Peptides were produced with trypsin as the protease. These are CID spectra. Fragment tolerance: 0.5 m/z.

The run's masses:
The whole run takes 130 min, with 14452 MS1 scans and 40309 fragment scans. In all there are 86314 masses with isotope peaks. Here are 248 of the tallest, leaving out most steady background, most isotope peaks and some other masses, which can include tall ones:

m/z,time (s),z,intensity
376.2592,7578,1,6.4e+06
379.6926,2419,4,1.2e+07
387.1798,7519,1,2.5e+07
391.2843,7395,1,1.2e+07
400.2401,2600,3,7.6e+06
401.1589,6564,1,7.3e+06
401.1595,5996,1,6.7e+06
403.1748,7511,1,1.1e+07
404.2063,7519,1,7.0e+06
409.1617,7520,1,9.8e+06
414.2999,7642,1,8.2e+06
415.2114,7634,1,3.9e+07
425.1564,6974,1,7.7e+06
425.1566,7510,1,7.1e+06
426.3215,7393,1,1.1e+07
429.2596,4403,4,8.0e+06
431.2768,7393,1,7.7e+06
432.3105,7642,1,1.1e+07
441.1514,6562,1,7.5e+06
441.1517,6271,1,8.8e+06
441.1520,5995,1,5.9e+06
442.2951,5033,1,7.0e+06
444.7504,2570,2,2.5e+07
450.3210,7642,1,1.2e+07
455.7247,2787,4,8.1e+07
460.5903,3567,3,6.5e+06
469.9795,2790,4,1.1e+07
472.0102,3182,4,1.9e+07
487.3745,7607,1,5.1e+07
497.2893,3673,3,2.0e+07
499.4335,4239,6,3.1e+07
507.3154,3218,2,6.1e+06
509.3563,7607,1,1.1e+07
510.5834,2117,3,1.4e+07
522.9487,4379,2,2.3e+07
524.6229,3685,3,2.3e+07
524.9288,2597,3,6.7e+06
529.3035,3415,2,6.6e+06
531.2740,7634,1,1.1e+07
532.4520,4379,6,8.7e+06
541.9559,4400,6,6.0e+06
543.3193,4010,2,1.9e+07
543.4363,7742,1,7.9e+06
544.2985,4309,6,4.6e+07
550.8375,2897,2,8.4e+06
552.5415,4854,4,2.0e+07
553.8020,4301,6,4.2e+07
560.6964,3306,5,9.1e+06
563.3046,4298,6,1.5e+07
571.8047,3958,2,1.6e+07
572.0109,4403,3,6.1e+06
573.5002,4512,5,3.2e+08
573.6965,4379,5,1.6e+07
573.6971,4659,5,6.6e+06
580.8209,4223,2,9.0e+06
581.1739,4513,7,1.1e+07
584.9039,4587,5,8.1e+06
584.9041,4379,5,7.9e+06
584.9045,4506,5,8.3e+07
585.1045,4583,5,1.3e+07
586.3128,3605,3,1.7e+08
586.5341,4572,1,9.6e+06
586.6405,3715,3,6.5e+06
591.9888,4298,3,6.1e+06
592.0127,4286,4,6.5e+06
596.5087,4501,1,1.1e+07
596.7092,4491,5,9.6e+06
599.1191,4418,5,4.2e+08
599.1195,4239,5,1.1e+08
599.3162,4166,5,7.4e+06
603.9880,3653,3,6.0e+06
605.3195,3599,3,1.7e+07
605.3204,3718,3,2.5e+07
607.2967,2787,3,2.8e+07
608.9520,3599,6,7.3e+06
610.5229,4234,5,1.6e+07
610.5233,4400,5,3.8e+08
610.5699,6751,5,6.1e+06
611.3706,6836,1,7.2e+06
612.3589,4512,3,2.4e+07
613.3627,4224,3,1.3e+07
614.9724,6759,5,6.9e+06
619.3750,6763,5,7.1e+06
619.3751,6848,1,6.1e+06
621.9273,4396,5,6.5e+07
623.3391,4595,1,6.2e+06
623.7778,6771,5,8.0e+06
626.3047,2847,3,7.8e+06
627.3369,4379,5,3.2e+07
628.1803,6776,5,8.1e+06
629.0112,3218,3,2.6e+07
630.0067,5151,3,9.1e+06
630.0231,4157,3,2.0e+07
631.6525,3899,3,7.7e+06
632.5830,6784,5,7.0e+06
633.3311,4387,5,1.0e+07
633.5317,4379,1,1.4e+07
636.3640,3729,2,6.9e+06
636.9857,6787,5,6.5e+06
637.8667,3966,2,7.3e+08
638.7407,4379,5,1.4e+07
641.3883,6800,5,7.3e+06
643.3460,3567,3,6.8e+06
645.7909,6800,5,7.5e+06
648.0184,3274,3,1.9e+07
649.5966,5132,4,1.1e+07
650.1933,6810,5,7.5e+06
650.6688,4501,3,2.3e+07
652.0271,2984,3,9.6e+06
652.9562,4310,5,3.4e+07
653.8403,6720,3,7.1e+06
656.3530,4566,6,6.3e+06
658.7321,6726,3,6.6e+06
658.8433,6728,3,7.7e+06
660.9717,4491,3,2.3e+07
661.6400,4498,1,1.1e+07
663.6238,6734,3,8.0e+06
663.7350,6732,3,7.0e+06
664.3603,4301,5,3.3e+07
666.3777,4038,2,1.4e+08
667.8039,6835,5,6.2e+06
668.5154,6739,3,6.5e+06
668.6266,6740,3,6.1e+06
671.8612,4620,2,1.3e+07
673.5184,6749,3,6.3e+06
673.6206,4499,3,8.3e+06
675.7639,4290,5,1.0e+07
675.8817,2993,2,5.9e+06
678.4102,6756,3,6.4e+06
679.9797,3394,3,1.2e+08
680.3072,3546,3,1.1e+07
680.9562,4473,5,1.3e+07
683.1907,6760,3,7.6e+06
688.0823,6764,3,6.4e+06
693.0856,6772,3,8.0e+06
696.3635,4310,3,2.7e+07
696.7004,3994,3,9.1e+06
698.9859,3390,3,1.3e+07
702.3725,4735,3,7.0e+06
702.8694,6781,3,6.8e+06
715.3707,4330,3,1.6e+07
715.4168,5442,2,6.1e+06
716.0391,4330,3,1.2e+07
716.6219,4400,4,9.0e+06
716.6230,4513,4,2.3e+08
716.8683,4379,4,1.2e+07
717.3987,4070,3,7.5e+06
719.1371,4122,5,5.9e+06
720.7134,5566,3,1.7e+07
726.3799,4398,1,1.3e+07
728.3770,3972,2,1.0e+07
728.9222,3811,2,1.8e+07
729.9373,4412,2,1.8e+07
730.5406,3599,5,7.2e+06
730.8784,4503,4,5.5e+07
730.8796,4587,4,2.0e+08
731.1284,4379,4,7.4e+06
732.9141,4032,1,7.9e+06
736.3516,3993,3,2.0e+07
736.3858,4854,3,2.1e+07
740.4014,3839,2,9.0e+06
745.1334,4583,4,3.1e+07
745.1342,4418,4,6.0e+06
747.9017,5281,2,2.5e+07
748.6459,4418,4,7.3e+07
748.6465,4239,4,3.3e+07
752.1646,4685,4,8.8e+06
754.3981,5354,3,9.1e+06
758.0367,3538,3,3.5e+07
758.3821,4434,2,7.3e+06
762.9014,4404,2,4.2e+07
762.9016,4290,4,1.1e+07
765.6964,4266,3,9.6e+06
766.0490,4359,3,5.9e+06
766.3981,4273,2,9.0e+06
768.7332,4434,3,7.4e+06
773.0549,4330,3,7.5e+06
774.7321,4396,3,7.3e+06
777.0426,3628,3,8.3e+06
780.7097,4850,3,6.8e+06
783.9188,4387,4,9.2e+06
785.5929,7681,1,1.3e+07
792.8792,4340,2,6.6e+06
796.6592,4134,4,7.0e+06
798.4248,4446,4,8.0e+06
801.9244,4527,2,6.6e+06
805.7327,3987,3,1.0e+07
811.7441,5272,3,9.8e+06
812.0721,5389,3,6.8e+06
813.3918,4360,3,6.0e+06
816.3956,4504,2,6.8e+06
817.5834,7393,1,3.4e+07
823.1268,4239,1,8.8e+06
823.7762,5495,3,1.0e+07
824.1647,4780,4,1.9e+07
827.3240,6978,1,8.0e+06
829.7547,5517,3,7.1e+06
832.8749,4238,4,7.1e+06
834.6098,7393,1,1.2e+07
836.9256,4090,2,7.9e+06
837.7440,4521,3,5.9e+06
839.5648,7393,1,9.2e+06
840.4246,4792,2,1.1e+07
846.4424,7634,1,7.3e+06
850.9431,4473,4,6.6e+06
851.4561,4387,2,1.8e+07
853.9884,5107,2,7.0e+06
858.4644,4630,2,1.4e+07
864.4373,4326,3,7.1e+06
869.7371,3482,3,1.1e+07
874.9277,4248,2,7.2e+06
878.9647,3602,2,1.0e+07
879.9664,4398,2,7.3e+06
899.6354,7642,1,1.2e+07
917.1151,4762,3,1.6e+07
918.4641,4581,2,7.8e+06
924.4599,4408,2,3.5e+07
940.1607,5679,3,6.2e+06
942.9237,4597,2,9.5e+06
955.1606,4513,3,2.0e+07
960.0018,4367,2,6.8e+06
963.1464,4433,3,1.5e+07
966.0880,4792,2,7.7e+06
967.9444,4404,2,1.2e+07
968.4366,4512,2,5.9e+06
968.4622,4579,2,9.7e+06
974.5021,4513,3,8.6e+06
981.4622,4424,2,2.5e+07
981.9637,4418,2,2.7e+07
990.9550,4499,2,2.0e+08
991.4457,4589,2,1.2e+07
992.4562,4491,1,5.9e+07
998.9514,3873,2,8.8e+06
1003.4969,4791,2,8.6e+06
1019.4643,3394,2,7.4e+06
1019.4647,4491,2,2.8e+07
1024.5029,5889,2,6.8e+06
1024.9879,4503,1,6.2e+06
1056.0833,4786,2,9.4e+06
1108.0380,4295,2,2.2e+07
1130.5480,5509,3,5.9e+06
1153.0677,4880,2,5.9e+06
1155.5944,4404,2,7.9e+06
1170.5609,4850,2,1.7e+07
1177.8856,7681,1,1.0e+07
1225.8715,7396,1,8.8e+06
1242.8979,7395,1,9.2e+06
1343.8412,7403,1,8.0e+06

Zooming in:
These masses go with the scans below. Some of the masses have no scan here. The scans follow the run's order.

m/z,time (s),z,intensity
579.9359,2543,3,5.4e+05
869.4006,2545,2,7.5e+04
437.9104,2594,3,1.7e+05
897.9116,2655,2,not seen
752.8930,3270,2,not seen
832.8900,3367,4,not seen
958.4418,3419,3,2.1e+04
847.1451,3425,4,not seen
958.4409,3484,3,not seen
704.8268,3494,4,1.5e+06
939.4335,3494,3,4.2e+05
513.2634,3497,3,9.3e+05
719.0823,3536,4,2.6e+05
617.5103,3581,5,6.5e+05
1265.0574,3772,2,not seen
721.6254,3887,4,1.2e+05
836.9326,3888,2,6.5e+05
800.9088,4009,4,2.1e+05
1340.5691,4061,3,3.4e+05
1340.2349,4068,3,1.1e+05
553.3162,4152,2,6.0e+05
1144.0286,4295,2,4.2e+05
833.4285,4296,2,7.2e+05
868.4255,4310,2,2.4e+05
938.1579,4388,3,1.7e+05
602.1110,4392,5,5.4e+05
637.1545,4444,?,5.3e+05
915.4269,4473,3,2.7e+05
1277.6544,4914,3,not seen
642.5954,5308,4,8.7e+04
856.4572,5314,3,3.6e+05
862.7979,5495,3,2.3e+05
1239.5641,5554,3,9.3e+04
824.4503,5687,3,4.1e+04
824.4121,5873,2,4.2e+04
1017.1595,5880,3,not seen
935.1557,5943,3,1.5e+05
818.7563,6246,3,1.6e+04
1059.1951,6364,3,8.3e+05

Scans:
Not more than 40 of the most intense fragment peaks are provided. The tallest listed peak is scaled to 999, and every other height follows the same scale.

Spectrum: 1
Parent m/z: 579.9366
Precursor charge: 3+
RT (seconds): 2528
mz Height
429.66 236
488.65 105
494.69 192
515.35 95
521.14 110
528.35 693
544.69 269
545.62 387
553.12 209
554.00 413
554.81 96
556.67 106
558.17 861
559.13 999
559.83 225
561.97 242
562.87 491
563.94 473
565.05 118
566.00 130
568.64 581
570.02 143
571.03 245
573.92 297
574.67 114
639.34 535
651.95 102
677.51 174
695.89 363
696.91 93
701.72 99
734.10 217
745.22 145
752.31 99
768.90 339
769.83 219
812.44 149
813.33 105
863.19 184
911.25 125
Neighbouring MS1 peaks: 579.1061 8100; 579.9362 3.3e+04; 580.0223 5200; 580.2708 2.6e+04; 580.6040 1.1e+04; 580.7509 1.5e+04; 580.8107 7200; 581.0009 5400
Labelled peaks: y7 (863.19), y8²⁺ +L (488.65), y9²⁺ +Q (553.12), y12²⁺ +FRE (768.90), y13²⁺ +S (812.44)
Top candidate: NSFREQLEEEEEAK (confidence 0.99)

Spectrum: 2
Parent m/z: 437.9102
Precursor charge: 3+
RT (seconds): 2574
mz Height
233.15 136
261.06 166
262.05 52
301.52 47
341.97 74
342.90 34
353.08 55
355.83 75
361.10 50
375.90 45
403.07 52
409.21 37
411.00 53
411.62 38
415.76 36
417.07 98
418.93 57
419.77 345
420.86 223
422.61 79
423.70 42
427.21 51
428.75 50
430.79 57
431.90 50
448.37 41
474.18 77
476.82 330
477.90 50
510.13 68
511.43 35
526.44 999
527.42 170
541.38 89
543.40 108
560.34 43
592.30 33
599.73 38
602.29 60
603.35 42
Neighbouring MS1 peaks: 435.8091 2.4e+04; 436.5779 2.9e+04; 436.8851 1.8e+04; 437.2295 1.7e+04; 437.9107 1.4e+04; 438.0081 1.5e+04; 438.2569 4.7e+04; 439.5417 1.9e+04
Labelled peaks: y2 +WR (361.10), y3 +I (474.18), y4 +Q (602.29), b8²⁺ (419.77)
Top candidate: [Carbamidomethyl]-AGKEPGLQIWR (confidence 0.30) or none of these (confidence 0.70)

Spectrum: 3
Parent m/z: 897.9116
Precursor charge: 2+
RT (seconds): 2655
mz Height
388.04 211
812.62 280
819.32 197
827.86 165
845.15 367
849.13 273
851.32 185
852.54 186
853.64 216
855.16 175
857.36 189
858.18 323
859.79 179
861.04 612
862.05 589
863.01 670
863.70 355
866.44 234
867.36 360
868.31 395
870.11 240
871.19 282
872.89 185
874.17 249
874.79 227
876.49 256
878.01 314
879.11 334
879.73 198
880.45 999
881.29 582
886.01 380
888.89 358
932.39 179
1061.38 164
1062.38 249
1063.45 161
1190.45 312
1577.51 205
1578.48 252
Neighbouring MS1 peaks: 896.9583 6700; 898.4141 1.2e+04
Labelled peaks: y7 (863.01), y13²⁺ (812.62), b6 (819.32), b7 +L (932.39), b8 +E (1061.38), b9 +E (1190.45), b12 +EEE (1577.51), b3-H2O (388.04), precursor-H2O²⁺ (888.89), b12 M+1 (1578.48)
Top candidate: [Carbamidomethyl]-NSFREQLEEEEEAK (confidence 0.30) or none of these (confidence 0.70)

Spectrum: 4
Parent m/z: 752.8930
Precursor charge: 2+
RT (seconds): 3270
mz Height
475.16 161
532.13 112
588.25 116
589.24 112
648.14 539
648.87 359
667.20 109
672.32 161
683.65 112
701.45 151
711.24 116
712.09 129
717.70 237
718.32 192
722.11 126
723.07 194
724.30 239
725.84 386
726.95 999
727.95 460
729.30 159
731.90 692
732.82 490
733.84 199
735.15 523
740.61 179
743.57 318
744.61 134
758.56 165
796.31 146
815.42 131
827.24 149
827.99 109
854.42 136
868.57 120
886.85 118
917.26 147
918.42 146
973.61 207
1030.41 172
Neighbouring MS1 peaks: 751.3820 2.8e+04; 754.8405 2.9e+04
Labelled peaks: y4 (475.16), y5 +I (588.25), y6 +L (701.45), y7 +G (758.56), y8 +G (815.42), y10 +SA (973.61), b4 (532.13), b9 (917.26), b10 +I (1030.41), b6-H2O (672.32), b7-H2O (729.30), precursor-H2O²⁺ (743.57)
Top candidate: [Carbamidomethyl]-TMLESAGGLIQTAR (confidence 0.60) or TMLE[Carbamidomethyl]SAGGLIQTAR (confidence 0.05) or none of these (confidence 0.35)
Positional isomers that this scan does not fully resolve.

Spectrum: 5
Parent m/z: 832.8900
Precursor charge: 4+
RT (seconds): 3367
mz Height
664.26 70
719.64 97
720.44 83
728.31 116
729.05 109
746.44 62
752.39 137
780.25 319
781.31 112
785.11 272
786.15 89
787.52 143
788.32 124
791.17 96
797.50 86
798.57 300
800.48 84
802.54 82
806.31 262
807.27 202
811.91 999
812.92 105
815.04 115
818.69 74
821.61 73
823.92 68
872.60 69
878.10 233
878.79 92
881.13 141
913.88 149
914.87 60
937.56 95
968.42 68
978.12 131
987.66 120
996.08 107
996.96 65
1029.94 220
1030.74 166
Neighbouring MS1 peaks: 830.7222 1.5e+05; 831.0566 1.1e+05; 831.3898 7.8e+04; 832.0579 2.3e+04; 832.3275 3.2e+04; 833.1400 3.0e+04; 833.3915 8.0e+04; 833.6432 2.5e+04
Labelled peaks: y10 (968.42), y13²⁺ +ETE (664.26), y15²⁺ +IQ (785.11), y16²⁺ +W (878.10), y18²⁺ +EA (978.12), b12²⁺ (752.39), b14²⁺ +AW (881.13), b15²⁺ +I (937.56)
Top candidate: LQQIC[Carbamidomethyl]RDSEDEEAWIQETEPSAASTHLGK (confidence 0.90)

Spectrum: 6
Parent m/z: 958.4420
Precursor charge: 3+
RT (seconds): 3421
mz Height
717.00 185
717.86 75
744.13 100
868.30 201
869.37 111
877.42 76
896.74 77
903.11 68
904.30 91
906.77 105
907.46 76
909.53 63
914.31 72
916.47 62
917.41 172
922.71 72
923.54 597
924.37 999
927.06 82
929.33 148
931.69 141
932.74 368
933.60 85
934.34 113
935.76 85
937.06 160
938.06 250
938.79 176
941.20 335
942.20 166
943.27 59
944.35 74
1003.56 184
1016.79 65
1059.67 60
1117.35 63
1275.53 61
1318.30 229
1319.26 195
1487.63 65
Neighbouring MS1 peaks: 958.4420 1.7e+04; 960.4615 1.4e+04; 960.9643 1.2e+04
Labelled peaks: y8 (868.30), y13²⁺ (717.00), y19²⁺ (1059.67), y24²⁺ (1318.30)
Top candidate: THSDSDILTNIEDPSSH[Carbamidomethyl]VPEFSSSSK (confidence 0.35) or none of these (confidence 0.65)

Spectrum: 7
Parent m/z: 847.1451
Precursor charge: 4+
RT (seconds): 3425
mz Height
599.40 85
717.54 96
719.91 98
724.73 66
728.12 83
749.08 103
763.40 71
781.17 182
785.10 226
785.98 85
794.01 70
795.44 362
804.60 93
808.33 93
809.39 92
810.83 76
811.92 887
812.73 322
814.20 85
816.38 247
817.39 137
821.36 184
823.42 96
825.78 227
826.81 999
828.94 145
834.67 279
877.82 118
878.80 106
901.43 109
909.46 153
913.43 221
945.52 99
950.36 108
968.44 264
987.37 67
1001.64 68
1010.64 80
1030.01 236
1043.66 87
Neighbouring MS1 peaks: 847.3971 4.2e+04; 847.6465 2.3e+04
Labelled peaks: no ion series assigned
Top candidate: no confident match

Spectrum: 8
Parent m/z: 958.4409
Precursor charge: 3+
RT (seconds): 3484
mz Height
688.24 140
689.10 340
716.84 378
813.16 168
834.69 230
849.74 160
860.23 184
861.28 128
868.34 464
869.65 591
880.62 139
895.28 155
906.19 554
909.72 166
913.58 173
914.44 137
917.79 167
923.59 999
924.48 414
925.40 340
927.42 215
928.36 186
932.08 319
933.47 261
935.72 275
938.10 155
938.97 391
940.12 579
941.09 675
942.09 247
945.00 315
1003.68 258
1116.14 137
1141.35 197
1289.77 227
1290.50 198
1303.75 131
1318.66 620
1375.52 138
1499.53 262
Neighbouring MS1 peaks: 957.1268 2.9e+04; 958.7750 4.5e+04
Labelled peaks: y8 (868.34), y13 (1375.52), y13²⁺ (688.24), y24²⁺ (1289.77), y24³⁺ (860.23), y25³⁺ +H (906.19), b7 (813.16), b10 +LTN (1141.35), b18²⁺ (1003.68), b17-H2O²⁺ (945.00)
Top candidate: [Carbamidomethyl]-THSDSDILTNIEDPSSHVPEFSSSSK (confidence 0.25) or TH[Carbamidomethyl]SDSDILTNIEDPSSHVPEFSSSSK (confidence 0.05) or none of these (confidence 0.70)
Positional isomers that this scan does not fully resolve.

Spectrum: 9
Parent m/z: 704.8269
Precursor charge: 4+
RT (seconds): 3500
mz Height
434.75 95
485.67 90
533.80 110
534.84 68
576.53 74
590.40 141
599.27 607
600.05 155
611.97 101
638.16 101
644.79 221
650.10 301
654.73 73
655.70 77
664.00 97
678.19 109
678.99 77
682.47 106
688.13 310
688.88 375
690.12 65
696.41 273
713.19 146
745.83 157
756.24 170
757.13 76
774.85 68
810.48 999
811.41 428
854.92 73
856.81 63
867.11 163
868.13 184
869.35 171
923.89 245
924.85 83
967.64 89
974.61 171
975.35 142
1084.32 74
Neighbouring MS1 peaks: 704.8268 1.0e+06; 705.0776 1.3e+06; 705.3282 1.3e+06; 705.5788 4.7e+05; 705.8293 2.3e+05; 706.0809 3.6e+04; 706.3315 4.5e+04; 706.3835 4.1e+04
Labelled peaks: y8 (868.13), y8²⁺ (434.75), y9 +V (967.64), y13²⁺ (688.13), y14²⁺ +D (745.83), y15²⁺ +E (810.48), y16²⁺ +I (867.11), y17²⁺ +N (923.89), y18²⁺ +T (974.61), y18³⁺ (650.10), b7 (756.24), b9²⁺ +LT (485.67), b10 +N (1084.32), b11²⁺ +I (599.27), b12²⁺ +E (664.00), b16²⁺ (856.81), b18²⁺ +HV (975.35), b21³⁺ +PEF (774.85), b7 M+1 (757.13)
Top candidate: THSDSDILTNIEDPSSHVPEFSSSSK (confidence 0.90)

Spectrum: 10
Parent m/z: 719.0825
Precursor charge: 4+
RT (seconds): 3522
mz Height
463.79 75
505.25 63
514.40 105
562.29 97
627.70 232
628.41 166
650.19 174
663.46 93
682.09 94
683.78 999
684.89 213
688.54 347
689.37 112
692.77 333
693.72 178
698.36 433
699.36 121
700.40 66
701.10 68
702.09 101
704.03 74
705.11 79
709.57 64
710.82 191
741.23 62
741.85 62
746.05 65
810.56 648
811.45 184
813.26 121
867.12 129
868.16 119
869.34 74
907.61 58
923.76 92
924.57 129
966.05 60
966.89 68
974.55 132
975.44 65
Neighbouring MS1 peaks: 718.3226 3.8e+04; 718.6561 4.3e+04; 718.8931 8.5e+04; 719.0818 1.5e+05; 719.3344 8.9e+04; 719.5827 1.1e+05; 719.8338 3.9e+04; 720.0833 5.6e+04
Labelled peaks: y13²⁺ (688.54), y14²⁺ +D (746.05), y15²⁺ +E (810.56), y16²⁺ +I (867.12), y17²⁺ +N (923.76), y18²⁺ +T (974.55), y18³⁺ (650.19), b7 (813.26), b8²⁺ +L (463.79), b9²⁺ +T (514.40), b12²⁺ +NIE (692.77)
Top candidate: [Carbamidomethyl]-THSDSDILTNIEDPSSHVPEFSSSSK (confidence 0.20) or TH[Carbamidomethyl]SDSDILTNIEDPSSHVPEFSSSSK (confidence 0.10) or none of these (confidence 0.70)
Positional isomers that this scan does not fully resolve.

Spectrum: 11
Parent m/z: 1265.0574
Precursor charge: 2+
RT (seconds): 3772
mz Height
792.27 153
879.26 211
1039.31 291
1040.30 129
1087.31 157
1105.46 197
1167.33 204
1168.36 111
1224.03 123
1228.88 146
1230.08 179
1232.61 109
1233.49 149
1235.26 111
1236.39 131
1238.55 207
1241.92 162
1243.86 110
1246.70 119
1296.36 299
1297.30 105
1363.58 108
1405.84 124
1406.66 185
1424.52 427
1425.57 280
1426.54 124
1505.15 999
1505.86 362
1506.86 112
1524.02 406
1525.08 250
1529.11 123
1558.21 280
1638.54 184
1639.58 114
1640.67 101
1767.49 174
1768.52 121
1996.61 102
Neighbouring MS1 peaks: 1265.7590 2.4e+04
Labelled peaks: y6 (792.27), y7 +S (879.26), y8 +C[Carbamidomethyl] (1039.31), y9 +Q (1167.33), y10 +E (1296.36), y11 +Q (1424.52), y13 +DV (1638.54), y14 +E (1767.49), b10 (1105.46), b11 +Q (1233.49), y8 M+1 (1040.30), y9 M+1 (1168.36), y10 M+1 (1297.30), y11 M+1 (1425.57), y13 M+1 (1639.58), y14 M+1 (1768.52)
Top candidate: AVYSIDIEDVQEQC[Carbamidomethyl]SC[Carbamidomethyl]C[Carbamidomethyl]LPSR (confidence 0.90)

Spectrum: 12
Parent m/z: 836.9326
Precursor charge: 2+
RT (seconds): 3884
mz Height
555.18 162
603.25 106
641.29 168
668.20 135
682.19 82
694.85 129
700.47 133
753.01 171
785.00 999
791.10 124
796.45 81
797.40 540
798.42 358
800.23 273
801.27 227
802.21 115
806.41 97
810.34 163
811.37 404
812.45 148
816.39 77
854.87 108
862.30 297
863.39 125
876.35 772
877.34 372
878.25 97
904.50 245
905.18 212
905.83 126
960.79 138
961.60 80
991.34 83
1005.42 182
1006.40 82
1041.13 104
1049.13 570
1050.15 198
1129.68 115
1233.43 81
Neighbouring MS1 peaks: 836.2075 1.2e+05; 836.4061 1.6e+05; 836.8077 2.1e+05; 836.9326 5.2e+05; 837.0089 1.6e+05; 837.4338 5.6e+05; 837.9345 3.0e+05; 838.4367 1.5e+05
Labelled peaks: no ion series assigned
Top candidate: no peptide assigned

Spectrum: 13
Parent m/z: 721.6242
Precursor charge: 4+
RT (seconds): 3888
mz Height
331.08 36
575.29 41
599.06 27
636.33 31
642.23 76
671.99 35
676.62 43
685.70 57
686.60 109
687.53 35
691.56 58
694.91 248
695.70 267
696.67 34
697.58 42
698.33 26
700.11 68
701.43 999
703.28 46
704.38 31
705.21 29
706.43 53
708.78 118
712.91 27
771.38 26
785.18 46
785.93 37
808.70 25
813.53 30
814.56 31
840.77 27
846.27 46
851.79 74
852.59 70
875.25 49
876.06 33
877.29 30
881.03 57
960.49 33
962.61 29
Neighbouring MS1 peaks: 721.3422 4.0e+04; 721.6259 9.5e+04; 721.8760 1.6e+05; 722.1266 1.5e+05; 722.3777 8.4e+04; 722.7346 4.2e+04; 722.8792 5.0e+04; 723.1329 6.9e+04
Labelled peaks: no ion series assigned
Top candidate: no peptide assigned

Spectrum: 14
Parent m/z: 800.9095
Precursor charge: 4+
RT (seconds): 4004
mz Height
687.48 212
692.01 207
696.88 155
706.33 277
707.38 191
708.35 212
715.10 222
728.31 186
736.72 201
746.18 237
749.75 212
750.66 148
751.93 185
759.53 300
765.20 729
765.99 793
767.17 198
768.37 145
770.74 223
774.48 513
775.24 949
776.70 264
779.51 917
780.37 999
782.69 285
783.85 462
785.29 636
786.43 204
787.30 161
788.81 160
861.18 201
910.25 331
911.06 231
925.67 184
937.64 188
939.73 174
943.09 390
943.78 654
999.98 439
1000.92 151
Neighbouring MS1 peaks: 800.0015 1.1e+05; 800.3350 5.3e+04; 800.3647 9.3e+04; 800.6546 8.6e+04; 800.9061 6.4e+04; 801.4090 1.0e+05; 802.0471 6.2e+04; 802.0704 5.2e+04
Labelled peaks: no ion series assigned
Top candidate: unassigned

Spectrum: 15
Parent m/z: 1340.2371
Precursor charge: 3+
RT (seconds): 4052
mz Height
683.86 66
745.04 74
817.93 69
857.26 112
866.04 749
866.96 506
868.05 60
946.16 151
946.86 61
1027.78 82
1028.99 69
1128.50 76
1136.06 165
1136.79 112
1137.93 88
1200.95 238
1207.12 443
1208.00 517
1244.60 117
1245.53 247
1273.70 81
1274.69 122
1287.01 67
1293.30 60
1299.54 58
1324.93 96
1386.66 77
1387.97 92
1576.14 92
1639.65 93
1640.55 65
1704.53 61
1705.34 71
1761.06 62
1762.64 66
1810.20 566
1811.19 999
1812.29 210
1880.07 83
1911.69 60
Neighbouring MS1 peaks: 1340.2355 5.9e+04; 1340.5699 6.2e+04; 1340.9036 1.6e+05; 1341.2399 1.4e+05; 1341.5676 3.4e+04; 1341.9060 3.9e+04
Labelled peaks: y11²⁺ (683.86), y15²⁺ (866.04), y16²⁺ +C[Carbamidomethyl] (946.16), y17²⁺ +Y (1027.78), y23²⁺ (1386.66), y27²⁺ (1639.65), y29²⁺ +DE (1761.06), y30²⁺ +P (1810.20), y30³⁺ (1207.12), y31³⁺ +L (1244.60), y32³⁺ +S (1273.70), b32-NH3²⁺ (1880.07), y19²⁺ or b19-H2O²⁺ (1136.06), y20²⁺ or y30-H2O³⁺ (1200.95)
Top candidate: SLSLPDEEC[Carbamidomethyl]SEVC[Carbamidomethyl]LEGC[Carbamidomethyl]YC[Carbamidomethyl]PPGLYQDERGDC[Carbamidomethyl]VPK (confidence 0.90)

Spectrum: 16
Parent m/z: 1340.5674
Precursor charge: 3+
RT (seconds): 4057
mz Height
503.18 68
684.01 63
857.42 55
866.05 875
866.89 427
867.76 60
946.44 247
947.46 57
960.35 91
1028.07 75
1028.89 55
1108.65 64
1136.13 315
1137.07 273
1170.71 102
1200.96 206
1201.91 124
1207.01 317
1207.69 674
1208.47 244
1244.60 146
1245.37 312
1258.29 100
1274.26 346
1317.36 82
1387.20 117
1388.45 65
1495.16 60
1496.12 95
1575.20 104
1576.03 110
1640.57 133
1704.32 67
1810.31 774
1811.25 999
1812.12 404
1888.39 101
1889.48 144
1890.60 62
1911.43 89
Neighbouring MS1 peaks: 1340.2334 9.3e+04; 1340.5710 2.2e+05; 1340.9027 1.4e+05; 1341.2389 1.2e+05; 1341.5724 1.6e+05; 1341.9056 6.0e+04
Compared with scan 15, this peptide measures about 0.99 Da heavier. Shared peaks include scan 15's y16²⁺, y17²⁺ and y30²⁺.
Labelled peaks: y4 (503.18), y8 (960.35), y16²⁺ (946.44), y17²⁺ +Y (1028.07), y20²⁺ +EGC[Carbamidomethyl] (1200.96), y23²⁺ +VC[Carbamidomethyl]L (1387.20), y25²⁺ +SE (1495.16), y26²⁺ +C[Carbamidomethyl] (1575.20), y28²⁺ +EE (1704.32), y30²⁺ +PD (1810.31), y32³⁺ +SL (1274.26), y15-H2O²⁺ (857.42), b19-H2O²⁺ or y19²⁺ (1136.13)
Top candidate: SLSLPDEEC[Carbamidomethyl]SEVC[Carbamidomethyl]LEGC[Carbamidomethyl]YC[Carbamidomethyl]PPGLYQ[Deamidated]DERGDC[Carbamidomethyl]VPK (confidence 0.75) or none of these (confidence 0.25)

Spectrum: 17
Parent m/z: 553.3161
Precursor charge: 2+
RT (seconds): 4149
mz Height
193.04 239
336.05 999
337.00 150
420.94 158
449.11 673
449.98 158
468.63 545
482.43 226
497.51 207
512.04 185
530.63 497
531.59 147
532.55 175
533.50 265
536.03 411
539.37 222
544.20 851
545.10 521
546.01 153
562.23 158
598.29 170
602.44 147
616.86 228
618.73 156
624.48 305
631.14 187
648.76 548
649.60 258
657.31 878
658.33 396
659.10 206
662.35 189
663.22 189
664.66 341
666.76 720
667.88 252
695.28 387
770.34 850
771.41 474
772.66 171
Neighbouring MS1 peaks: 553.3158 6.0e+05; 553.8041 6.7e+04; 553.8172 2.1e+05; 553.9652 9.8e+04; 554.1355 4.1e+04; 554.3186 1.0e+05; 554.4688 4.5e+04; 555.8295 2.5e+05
Labelled peaks: y6 (657.31), y7 +I (770.34), b2 +[Carbamidomethyl]-YD (336.05), b3 +I (449.11), b4 +I (562.23), a1 (193.04), b3 M+1 (449.98), y6 M+1 (658.33), y7 M+1 (771.41)
Top candidate: [Carbamidomethyl]-YDIIGNILK (confidence 0.30) or YD[Carbamidomethyl]IIGNILK (confidence 0.05) or none of these (confidence 0.65)
Positional isomers that this scan does not fully resolve.

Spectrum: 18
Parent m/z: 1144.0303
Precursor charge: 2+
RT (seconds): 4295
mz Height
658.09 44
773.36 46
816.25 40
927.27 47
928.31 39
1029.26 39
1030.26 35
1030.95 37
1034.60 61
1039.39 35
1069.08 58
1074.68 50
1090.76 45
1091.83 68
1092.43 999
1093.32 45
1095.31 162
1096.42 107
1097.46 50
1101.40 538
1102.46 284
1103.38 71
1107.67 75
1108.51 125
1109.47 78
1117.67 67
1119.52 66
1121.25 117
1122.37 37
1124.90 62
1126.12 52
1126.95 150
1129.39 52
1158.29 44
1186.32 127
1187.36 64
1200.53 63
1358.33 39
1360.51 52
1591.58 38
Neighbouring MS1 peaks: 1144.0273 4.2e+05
Labelled peaks: y6 (658.09), y7 +D (773.36), y10 +PC[Carbamidomethyl]A (1101.40), y11 +V (1200.53), y12 +C[Carbamidomethyl] (1360.51), y15 +SGS (1591.58), b9 (927.27), b11 +C[Carbamidomethyl]V (1186.32), y10 M+1 (1102.46), b11 M+1 (1187.36)
Top candidate: [Carbamidomethyl]-AVSSFFSGSC[Carbamidomethyl]VPC[Carbamidomethyl]ADPVAFPK (confidence 0.35) or none of these (confidence 0.65)

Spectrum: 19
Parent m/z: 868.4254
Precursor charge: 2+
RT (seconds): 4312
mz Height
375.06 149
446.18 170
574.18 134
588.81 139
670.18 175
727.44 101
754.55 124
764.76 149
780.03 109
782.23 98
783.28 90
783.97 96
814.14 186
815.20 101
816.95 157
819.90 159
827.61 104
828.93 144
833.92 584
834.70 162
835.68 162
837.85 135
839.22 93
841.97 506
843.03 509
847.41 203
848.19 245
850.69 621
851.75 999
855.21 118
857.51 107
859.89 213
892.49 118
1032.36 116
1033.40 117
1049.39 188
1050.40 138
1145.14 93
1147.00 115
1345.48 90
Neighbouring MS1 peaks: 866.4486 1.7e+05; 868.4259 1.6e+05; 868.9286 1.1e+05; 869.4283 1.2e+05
Labelled peaks: y3 +AER (375.06), b5-NH3 (670.18), y4 or b3 (446.18), b4 or y5 (574.18), b8-NH3 or y9-NH3 (1032.36), y9 or b8 (1049.39)
Top candidate: [Carbamidomethyl]-QMEQISQFLQAAER (confidence 0.35) or none of these (confidence 0.65)

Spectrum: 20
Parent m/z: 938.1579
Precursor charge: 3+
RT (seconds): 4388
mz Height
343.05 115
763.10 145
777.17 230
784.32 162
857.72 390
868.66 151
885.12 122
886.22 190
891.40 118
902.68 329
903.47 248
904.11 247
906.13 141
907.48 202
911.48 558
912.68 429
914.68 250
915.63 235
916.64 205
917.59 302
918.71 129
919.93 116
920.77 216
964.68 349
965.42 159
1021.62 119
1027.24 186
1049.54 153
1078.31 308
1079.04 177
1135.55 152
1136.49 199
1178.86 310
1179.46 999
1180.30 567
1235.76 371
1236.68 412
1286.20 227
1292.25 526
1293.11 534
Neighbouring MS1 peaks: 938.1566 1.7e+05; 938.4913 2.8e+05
Labelled peaks: y17²⁺ (891.40), y18²⁺ +F (964.68), y20²⁺ +GI (1049.54), y21²⁺ +G (1078.31), y22²⁺ +D (1135.55), y23²⁺ +S (1179.46), y24²⁺ +I (1235.76), y25²⁺ +L (1292.25), b3 +TQL (343.05)
Top candidate: TQLISDGGIFDQVVSTGGGGH[Carbamidomethyl]VQLLTR (confidence 0.25) or TQLISDGGIFD[Carbamidomethyl]QVVSTGGGGHVQLLTR (confidence 0.10) or none of these (confidence 0.65)
Positional isomers that this scan does not fully resolve.

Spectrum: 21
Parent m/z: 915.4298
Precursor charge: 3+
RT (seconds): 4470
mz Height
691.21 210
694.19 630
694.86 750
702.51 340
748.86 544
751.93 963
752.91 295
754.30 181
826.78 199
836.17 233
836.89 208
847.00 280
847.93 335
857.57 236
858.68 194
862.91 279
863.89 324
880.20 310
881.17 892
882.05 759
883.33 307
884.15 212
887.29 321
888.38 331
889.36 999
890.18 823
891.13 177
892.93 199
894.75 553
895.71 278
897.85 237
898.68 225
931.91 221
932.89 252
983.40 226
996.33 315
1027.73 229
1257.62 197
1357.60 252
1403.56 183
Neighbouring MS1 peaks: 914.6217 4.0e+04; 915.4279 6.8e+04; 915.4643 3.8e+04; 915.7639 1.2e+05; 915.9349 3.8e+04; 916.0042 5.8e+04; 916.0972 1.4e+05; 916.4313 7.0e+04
Labelled peaks: y6 (691.21), y8 +PV (887.29), y12²⁺ (694.19), y13²⁺ +D (751.93), y15²⁺ +C[Carbamidomethyl]V (881.17), y16²⁺ +T (931.91), y17²⁺ +Q (996.33), b6 (754.30), b8 +QT (983.40), b11 +C[Carbamidomethyl]VD (1357.60), b17²⁺ (1027.73)
Top candidate: [Carbamidomethyl]-ILDELLQTC[Carbamidomethyl]VDPQDC[Carbamidomethyl]PVC[Carbamidomethyl]EVAGR (confidence 0.30) or none of these (confidence 0.70)

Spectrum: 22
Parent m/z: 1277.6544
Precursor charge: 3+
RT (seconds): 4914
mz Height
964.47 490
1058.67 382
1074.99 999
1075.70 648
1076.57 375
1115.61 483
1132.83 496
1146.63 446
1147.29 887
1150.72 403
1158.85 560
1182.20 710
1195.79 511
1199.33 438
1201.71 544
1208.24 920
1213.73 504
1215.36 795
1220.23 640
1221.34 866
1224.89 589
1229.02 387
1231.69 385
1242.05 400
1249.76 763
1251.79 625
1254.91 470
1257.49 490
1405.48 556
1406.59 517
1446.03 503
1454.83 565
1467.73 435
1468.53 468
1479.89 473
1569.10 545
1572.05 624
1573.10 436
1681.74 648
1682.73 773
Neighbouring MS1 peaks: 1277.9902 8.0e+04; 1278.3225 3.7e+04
Labelled peaks: no ion series assigned
Top candidate: none found

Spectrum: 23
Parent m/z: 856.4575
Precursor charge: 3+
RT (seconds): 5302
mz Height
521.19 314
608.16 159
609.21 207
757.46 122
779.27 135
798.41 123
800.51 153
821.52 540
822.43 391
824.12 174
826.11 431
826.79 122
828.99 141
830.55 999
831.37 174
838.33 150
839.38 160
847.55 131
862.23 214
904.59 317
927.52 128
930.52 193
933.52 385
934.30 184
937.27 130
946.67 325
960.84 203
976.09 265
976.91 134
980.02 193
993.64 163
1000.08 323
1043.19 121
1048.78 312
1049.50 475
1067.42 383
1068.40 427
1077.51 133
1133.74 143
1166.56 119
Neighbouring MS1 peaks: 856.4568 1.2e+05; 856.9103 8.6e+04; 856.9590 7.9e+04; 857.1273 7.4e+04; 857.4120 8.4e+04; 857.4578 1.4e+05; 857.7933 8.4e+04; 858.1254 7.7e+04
Labelled peaks: y7 (779.27), y9 +LT (993.64), y18²⁺ (1048.78), y20²⁺ +AV (1133.74), b10²⁺ (521.19), b17²⁺ (930.52), b21-H2O²⁺ (1166.56), y5 or b6 (609.21), y17²⁺ or b18²⁺ (980.02)
Top candidate: TAEAVHFATLLYKELTAVPYMAK (confidence 0.90)

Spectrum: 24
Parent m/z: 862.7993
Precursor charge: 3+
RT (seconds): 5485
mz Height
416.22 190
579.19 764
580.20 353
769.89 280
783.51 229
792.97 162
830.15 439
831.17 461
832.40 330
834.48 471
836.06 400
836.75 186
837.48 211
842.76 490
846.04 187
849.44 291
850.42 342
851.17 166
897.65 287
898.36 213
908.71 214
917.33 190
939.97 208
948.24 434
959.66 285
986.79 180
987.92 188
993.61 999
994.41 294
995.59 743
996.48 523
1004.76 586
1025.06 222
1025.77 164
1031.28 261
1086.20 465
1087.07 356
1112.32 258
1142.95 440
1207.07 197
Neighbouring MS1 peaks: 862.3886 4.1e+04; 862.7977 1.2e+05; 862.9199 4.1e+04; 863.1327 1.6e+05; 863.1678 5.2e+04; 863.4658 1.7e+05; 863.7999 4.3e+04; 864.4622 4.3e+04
Labelled peaks: y3 +LQR (416.22), y4 +Y (579.19), y16²⁺ (917.33), b14²⁺ (783.51), b16²⁺ +LD (897.65), b17²⁺ +T (948.24), b18²⁺ +L (1004.76), b19²⁺ +Y (1086.20), b20²⁺ +L (1142.95), b21²⁺ +Q (1207.07), b15-H2O²⁺ (831.17), b18-H2O²⁺ (995.59), y7 or y16-H2O²⁺ (908.71), y4 M+1 (580.20)
Top candidate: [Carbamidomethyl]-LRELPSGLLDGLEDLDTLYLQR (confidence 0.30) or none of these (confidence 0.70)

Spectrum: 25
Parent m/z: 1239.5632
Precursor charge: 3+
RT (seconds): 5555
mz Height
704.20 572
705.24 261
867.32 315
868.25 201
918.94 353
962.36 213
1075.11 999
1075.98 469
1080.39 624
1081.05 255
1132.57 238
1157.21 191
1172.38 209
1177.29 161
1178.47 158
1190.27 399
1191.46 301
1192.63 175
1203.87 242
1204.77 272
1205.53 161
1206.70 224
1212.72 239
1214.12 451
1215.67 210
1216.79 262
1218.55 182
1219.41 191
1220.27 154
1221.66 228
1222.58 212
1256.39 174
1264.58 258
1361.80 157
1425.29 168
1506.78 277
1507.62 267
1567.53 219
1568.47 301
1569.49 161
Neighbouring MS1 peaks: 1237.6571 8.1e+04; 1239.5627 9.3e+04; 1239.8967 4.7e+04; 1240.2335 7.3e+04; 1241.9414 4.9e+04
Labelled peaks: y6 (704.20), y7 +Y (867.32), y10 +NFQ (1256.39), y15²⁺ (918.94), y18²⁺ +PES (1075.11), y19²⁺ +D (1132.57), b8 (962.36), b13 (1567.53), b20²⁺ (1157.21), b24²⁺ (1425.29), b25²⁺ +Y (1506.78), b10-H2O (1172.38), y6 M+1 (705.24), y7 M+1 (868.25)
Top candidate: EEKEIADFDIFDDPESPFSTFNFQYPNQAFK at M+1 (confidence 0.90)

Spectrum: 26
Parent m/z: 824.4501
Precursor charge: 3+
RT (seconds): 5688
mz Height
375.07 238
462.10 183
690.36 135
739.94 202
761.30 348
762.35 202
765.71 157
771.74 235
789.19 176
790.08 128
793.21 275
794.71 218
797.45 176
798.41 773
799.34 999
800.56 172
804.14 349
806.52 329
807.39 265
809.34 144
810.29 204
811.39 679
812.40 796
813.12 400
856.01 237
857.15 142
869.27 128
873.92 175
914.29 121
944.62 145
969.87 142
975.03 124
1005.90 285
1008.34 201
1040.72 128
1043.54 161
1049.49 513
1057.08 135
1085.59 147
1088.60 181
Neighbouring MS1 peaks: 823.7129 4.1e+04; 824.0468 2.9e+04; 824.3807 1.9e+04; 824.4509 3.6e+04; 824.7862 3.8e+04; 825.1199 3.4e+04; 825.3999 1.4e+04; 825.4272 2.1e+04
Labelled peaks: y3 +SLR (375.07), y4 +S (462.10), y6 +DL (690.36), y7 +A (761.30), b7 (812.40), b14²⁺ (806.52), b15²⁺ +V (856.01), b18²⁺ +ADL (1005.90), b19²⁺ +S (1049.49), y20-H2O²⁺ (1085.59), b14-H2O²⁺ (797.45), y7 M+1 (762.35)
Top candidate: [Carbamidomethyl]-IISLSQLLQEDSLNVADLSSLR (confidence 0.35) or none of these (confidence 0.65)

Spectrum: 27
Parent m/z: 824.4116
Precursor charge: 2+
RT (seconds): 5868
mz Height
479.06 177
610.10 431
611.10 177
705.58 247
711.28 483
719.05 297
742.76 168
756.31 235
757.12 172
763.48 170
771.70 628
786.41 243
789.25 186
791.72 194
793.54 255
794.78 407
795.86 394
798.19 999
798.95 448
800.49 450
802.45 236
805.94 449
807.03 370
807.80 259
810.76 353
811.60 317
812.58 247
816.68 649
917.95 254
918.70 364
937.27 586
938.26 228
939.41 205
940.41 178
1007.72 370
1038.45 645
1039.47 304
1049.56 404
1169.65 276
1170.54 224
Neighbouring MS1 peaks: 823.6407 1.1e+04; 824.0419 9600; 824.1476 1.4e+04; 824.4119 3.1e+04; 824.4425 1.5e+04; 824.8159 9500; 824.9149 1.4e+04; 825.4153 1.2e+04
Labelled peaks: y4 (479.06), y5 +M (610.10), y8 +LDV (937.27), b6 (711.28), b9 +LDV (1038.45), b10 +M (1169.65), y5 M+1 (611.10), y8 M+1 (938.26), b9 M+1 (1039.47), b10 M+1 (1170.54)
Top candidate: [Carbamidomethyl]-ILLSNILDVMDEES (confidence 0.30) or none of these (confidence 0.70)

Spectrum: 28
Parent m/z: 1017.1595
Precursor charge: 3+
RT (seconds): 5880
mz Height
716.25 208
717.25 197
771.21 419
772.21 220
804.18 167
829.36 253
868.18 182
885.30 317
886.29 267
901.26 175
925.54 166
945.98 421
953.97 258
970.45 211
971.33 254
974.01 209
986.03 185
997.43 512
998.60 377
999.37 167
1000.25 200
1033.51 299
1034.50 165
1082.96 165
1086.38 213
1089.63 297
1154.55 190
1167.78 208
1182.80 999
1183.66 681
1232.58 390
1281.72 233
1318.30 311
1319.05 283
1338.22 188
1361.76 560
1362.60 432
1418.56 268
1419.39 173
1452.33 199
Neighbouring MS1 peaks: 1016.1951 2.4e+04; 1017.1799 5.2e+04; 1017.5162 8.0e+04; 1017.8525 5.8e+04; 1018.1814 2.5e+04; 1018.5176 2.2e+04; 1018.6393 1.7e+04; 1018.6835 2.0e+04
Labelled peaks: y7 (771.21), y8 +N (885.30), b7 (804.18), b8 +P (901.26), b19²⁺ (1082.96), y7 M+1 (772.21)
Top candidate: LDTLVDFPISDLDMSEFLINPNAGPC[Carbamidomethyl]R (confidence 0.60) or none of these (confidence 0.40)

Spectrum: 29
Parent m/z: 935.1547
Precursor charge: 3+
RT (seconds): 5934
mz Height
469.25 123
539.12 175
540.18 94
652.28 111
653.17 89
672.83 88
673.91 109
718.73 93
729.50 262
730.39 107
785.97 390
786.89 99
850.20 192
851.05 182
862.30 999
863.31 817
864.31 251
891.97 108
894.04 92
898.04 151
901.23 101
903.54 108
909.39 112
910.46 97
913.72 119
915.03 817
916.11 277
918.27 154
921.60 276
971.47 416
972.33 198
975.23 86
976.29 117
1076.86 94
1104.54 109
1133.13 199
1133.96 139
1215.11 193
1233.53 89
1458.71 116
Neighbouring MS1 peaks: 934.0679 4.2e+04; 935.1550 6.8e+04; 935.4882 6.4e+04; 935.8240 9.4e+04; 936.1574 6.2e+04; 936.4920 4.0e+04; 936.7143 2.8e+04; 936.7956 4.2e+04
Labelled peaks: y8 (862.30), y17²⁺ (918.27), y18²⁺ +I (975.23), b13²⁺ (672.83), b14 +N (1458.71), b15²⁺ +I (785.97), b19²⁺ (971.47)
Top candidate: AVKALVSSVIDNFNIASDPLISDSGDR (confidence 0.60) or none of these (confidence 0.40)

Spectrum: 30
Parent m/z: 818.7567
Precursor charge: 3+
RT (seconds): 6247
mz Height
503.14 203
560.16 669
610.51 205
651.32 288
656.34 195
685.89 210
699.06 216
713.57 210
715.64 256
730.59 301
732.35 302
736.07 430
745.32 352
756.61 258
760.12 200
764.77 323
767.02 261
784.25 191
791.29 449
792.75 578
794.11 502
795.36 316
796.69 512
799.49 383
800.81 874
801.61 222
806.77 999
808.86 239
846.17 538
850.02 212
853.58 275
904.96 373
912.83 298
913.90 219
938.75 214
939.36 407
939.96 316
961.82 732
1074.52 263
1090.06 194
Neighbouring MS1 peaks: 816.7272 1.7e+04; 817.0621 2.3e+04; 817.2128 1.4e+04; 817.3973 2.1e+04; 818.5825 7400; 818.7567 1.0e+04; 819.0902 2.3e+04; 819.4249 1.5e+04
Labelled peaks: y4 (503.14), y5 +G (560.16), y7 +TA (732.35), y12²⁺ (656.34), y14²⁺ +DT (764.77), b18²⁺ (912.83), y21-H2O²⁺ (1090.06), b22-H2O²⁺ (1074.52)
Top candidate: SAVSGIIADLDTTIM[Oxidation]FATAGTLNR (confidence 0.45) or none of these (confidence 0.55)

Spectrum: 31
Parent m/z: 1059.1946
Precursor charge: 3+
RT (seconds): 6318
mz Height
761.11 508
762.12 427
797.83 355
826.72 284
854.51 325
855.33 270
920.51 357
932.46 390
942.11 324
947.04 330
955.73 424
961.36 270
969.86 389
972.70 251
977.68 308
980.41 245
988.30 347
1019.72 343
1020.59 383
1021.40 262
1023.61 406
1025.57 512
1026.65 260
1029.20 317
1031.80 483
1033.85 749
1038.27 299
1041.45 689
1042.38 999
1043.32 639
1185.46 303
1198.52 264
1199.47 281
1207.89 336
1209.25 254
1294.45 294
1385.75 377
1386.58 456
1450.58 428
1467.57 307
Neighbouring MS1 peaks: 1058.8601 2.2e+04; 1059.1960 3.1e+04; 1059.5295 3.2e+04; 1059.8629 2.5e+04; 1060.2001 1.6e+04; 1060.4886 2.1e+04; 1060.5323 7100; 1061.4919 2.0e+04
Labelled peaks: y8 (988.30), y13 (1467.57), y26³⁺ (977.68), b14²⁺ (797.83), b15²⁺ +I (854.51), b18²⁺ +SSG (969.86), b19²⁺ +T (1020.59), b22²⁺ +FNI (1207.89), b25²⁺ +DQI (1385.75), b22-H2O²⁺ (1198.52), b18-H2O²⁺ or b18-NH3²⁺ (961.36)
Top candidate: EDPLKDLNDLAQELISSGTFNIDQIEEK at M+1 (confidence 0.85) or none of these (confidence 0.15)

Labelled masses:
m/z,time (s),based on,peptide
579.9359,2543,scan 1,NSFREQLEEEEEAK
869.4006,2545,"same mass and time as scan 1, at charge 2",NSFREQLEEEEEAK
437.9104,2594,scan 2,[Carbamidomethyl]-AGKEPGLQIWR (only a guess)
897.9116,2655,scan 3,[Carbamidomethyl]-NSFREQLEEEEEAK (only a guess)
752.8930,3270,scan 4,[Carbamidomethyl]-TMLESAGGLIQTAR (uncertain)
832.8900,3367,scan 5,LQQIC[Carbamidomethyl]RDSEDEEAWIQETEPSAASTHLGK
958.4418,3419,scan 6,THSDSDILTNIEDPSSH[Carbamidomethyl]VPEFSSSSK (only a guess)
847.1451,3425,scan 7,unknown
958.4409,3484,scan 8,[Carbamidomethyl]-THSDSDILTNIEDPSSHVPEFSSSSK (only a guess)
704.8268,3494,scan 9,THSDSDILTNIEDPSSHVPEFSSSSK
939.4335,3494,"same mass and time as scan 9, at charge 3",THSDSDILTNIEDPSSHVPEFSSSSK
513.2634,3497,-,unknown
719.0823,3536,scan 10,[Carbamidomethyl]-THSDSDILTNIEDPSSHVPEFSSSSK (only a guess)
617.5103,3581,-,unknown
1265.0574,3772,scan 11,AVYSIDIEDVQEQC[Carbamidomethyl]SC[Carbamidomethyl]C[Carbamidomethyl]LPSR
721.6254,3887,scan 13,unknown
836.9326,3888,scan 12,unknown
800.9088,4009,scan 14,unknown
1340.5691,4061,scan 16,SLSLPDEEC[Carbamidomethyl]SEVC[Carbamidomethyl]LEGC[Carbamidomethyl]YC[Carbamidomethyl]PPGLYQ[Deamidated]DERGDC[Carbamidomethyl]VPK (uncertain)
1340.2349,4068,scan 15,SLSLPDEEC[Carbamidomethyl]SEVC[Carbamidomethyl]LEGC[Carbamidomethyl]YC[Carbamidomethyl]PPGLYQDERGDC[Carbamidomethyl]VPK
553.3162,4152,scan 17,[Carbamidomethyl]-YDIIGNILK (only a guess)
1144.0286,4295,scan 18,[Carbamidomethyl]-AVSSFFSGSC[Carbamidomethyl]VPC[Carbamidomethyl]ADPVAFPK (only a guess)
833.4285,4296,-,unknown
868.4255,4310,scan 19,[Carbamidomethyl]-QMEQISQFLQAAER (only a guess)
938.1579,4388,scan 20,TQLISDGGIFDQVVSTGGGGH[Carbamidomethyl]VQLLTR (only a guess)
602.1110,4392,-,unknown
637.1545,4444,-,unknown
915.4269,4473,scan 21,[Carbamidomethyl]-ILDELLQTC[Carbamidomethyl]VDPQDC[Carbamidomethyl]PVC[Carbamidomethyl]EVAGR (only a guess)
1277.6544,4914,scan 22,unknown
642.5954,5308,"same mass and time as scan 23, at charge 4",TAEAVHFATLLYKELTAVPYMAK
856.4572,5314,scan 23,TAEAVHFATLLYKELTAVPYMAK
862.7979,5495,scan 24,[Carbamidomethyl]-LRELPSGLLDGLEDLDTLYLQR (only a guess)
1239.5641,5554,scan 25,EEKEIADFDIFDDPESPFSTFNFQYPNQAFK at M+1
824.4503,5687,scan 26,[Carbamidomethyl]-IISLSQLLQEDSLNVADLSSLR (only a guess)
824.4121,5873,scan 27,[Carbamidomethyl]-ILLSNILDVMDEES (only a guess)
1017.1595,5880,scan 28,LDTLVDFPISDLDMSEFLINPNAGPC[Carbamidomethyl]R (uncertain)
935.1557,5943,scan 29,AVKALVSSVIDNFNIASDPLISDSGDR (uncertain)
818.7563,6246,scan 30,SAVSGIIADLDTTIM[Oxidation]FATAGTLNR (only a guess)
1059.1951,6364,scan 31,EDPLKDLNDLAQELISSGTFNIDQIEEK at M+1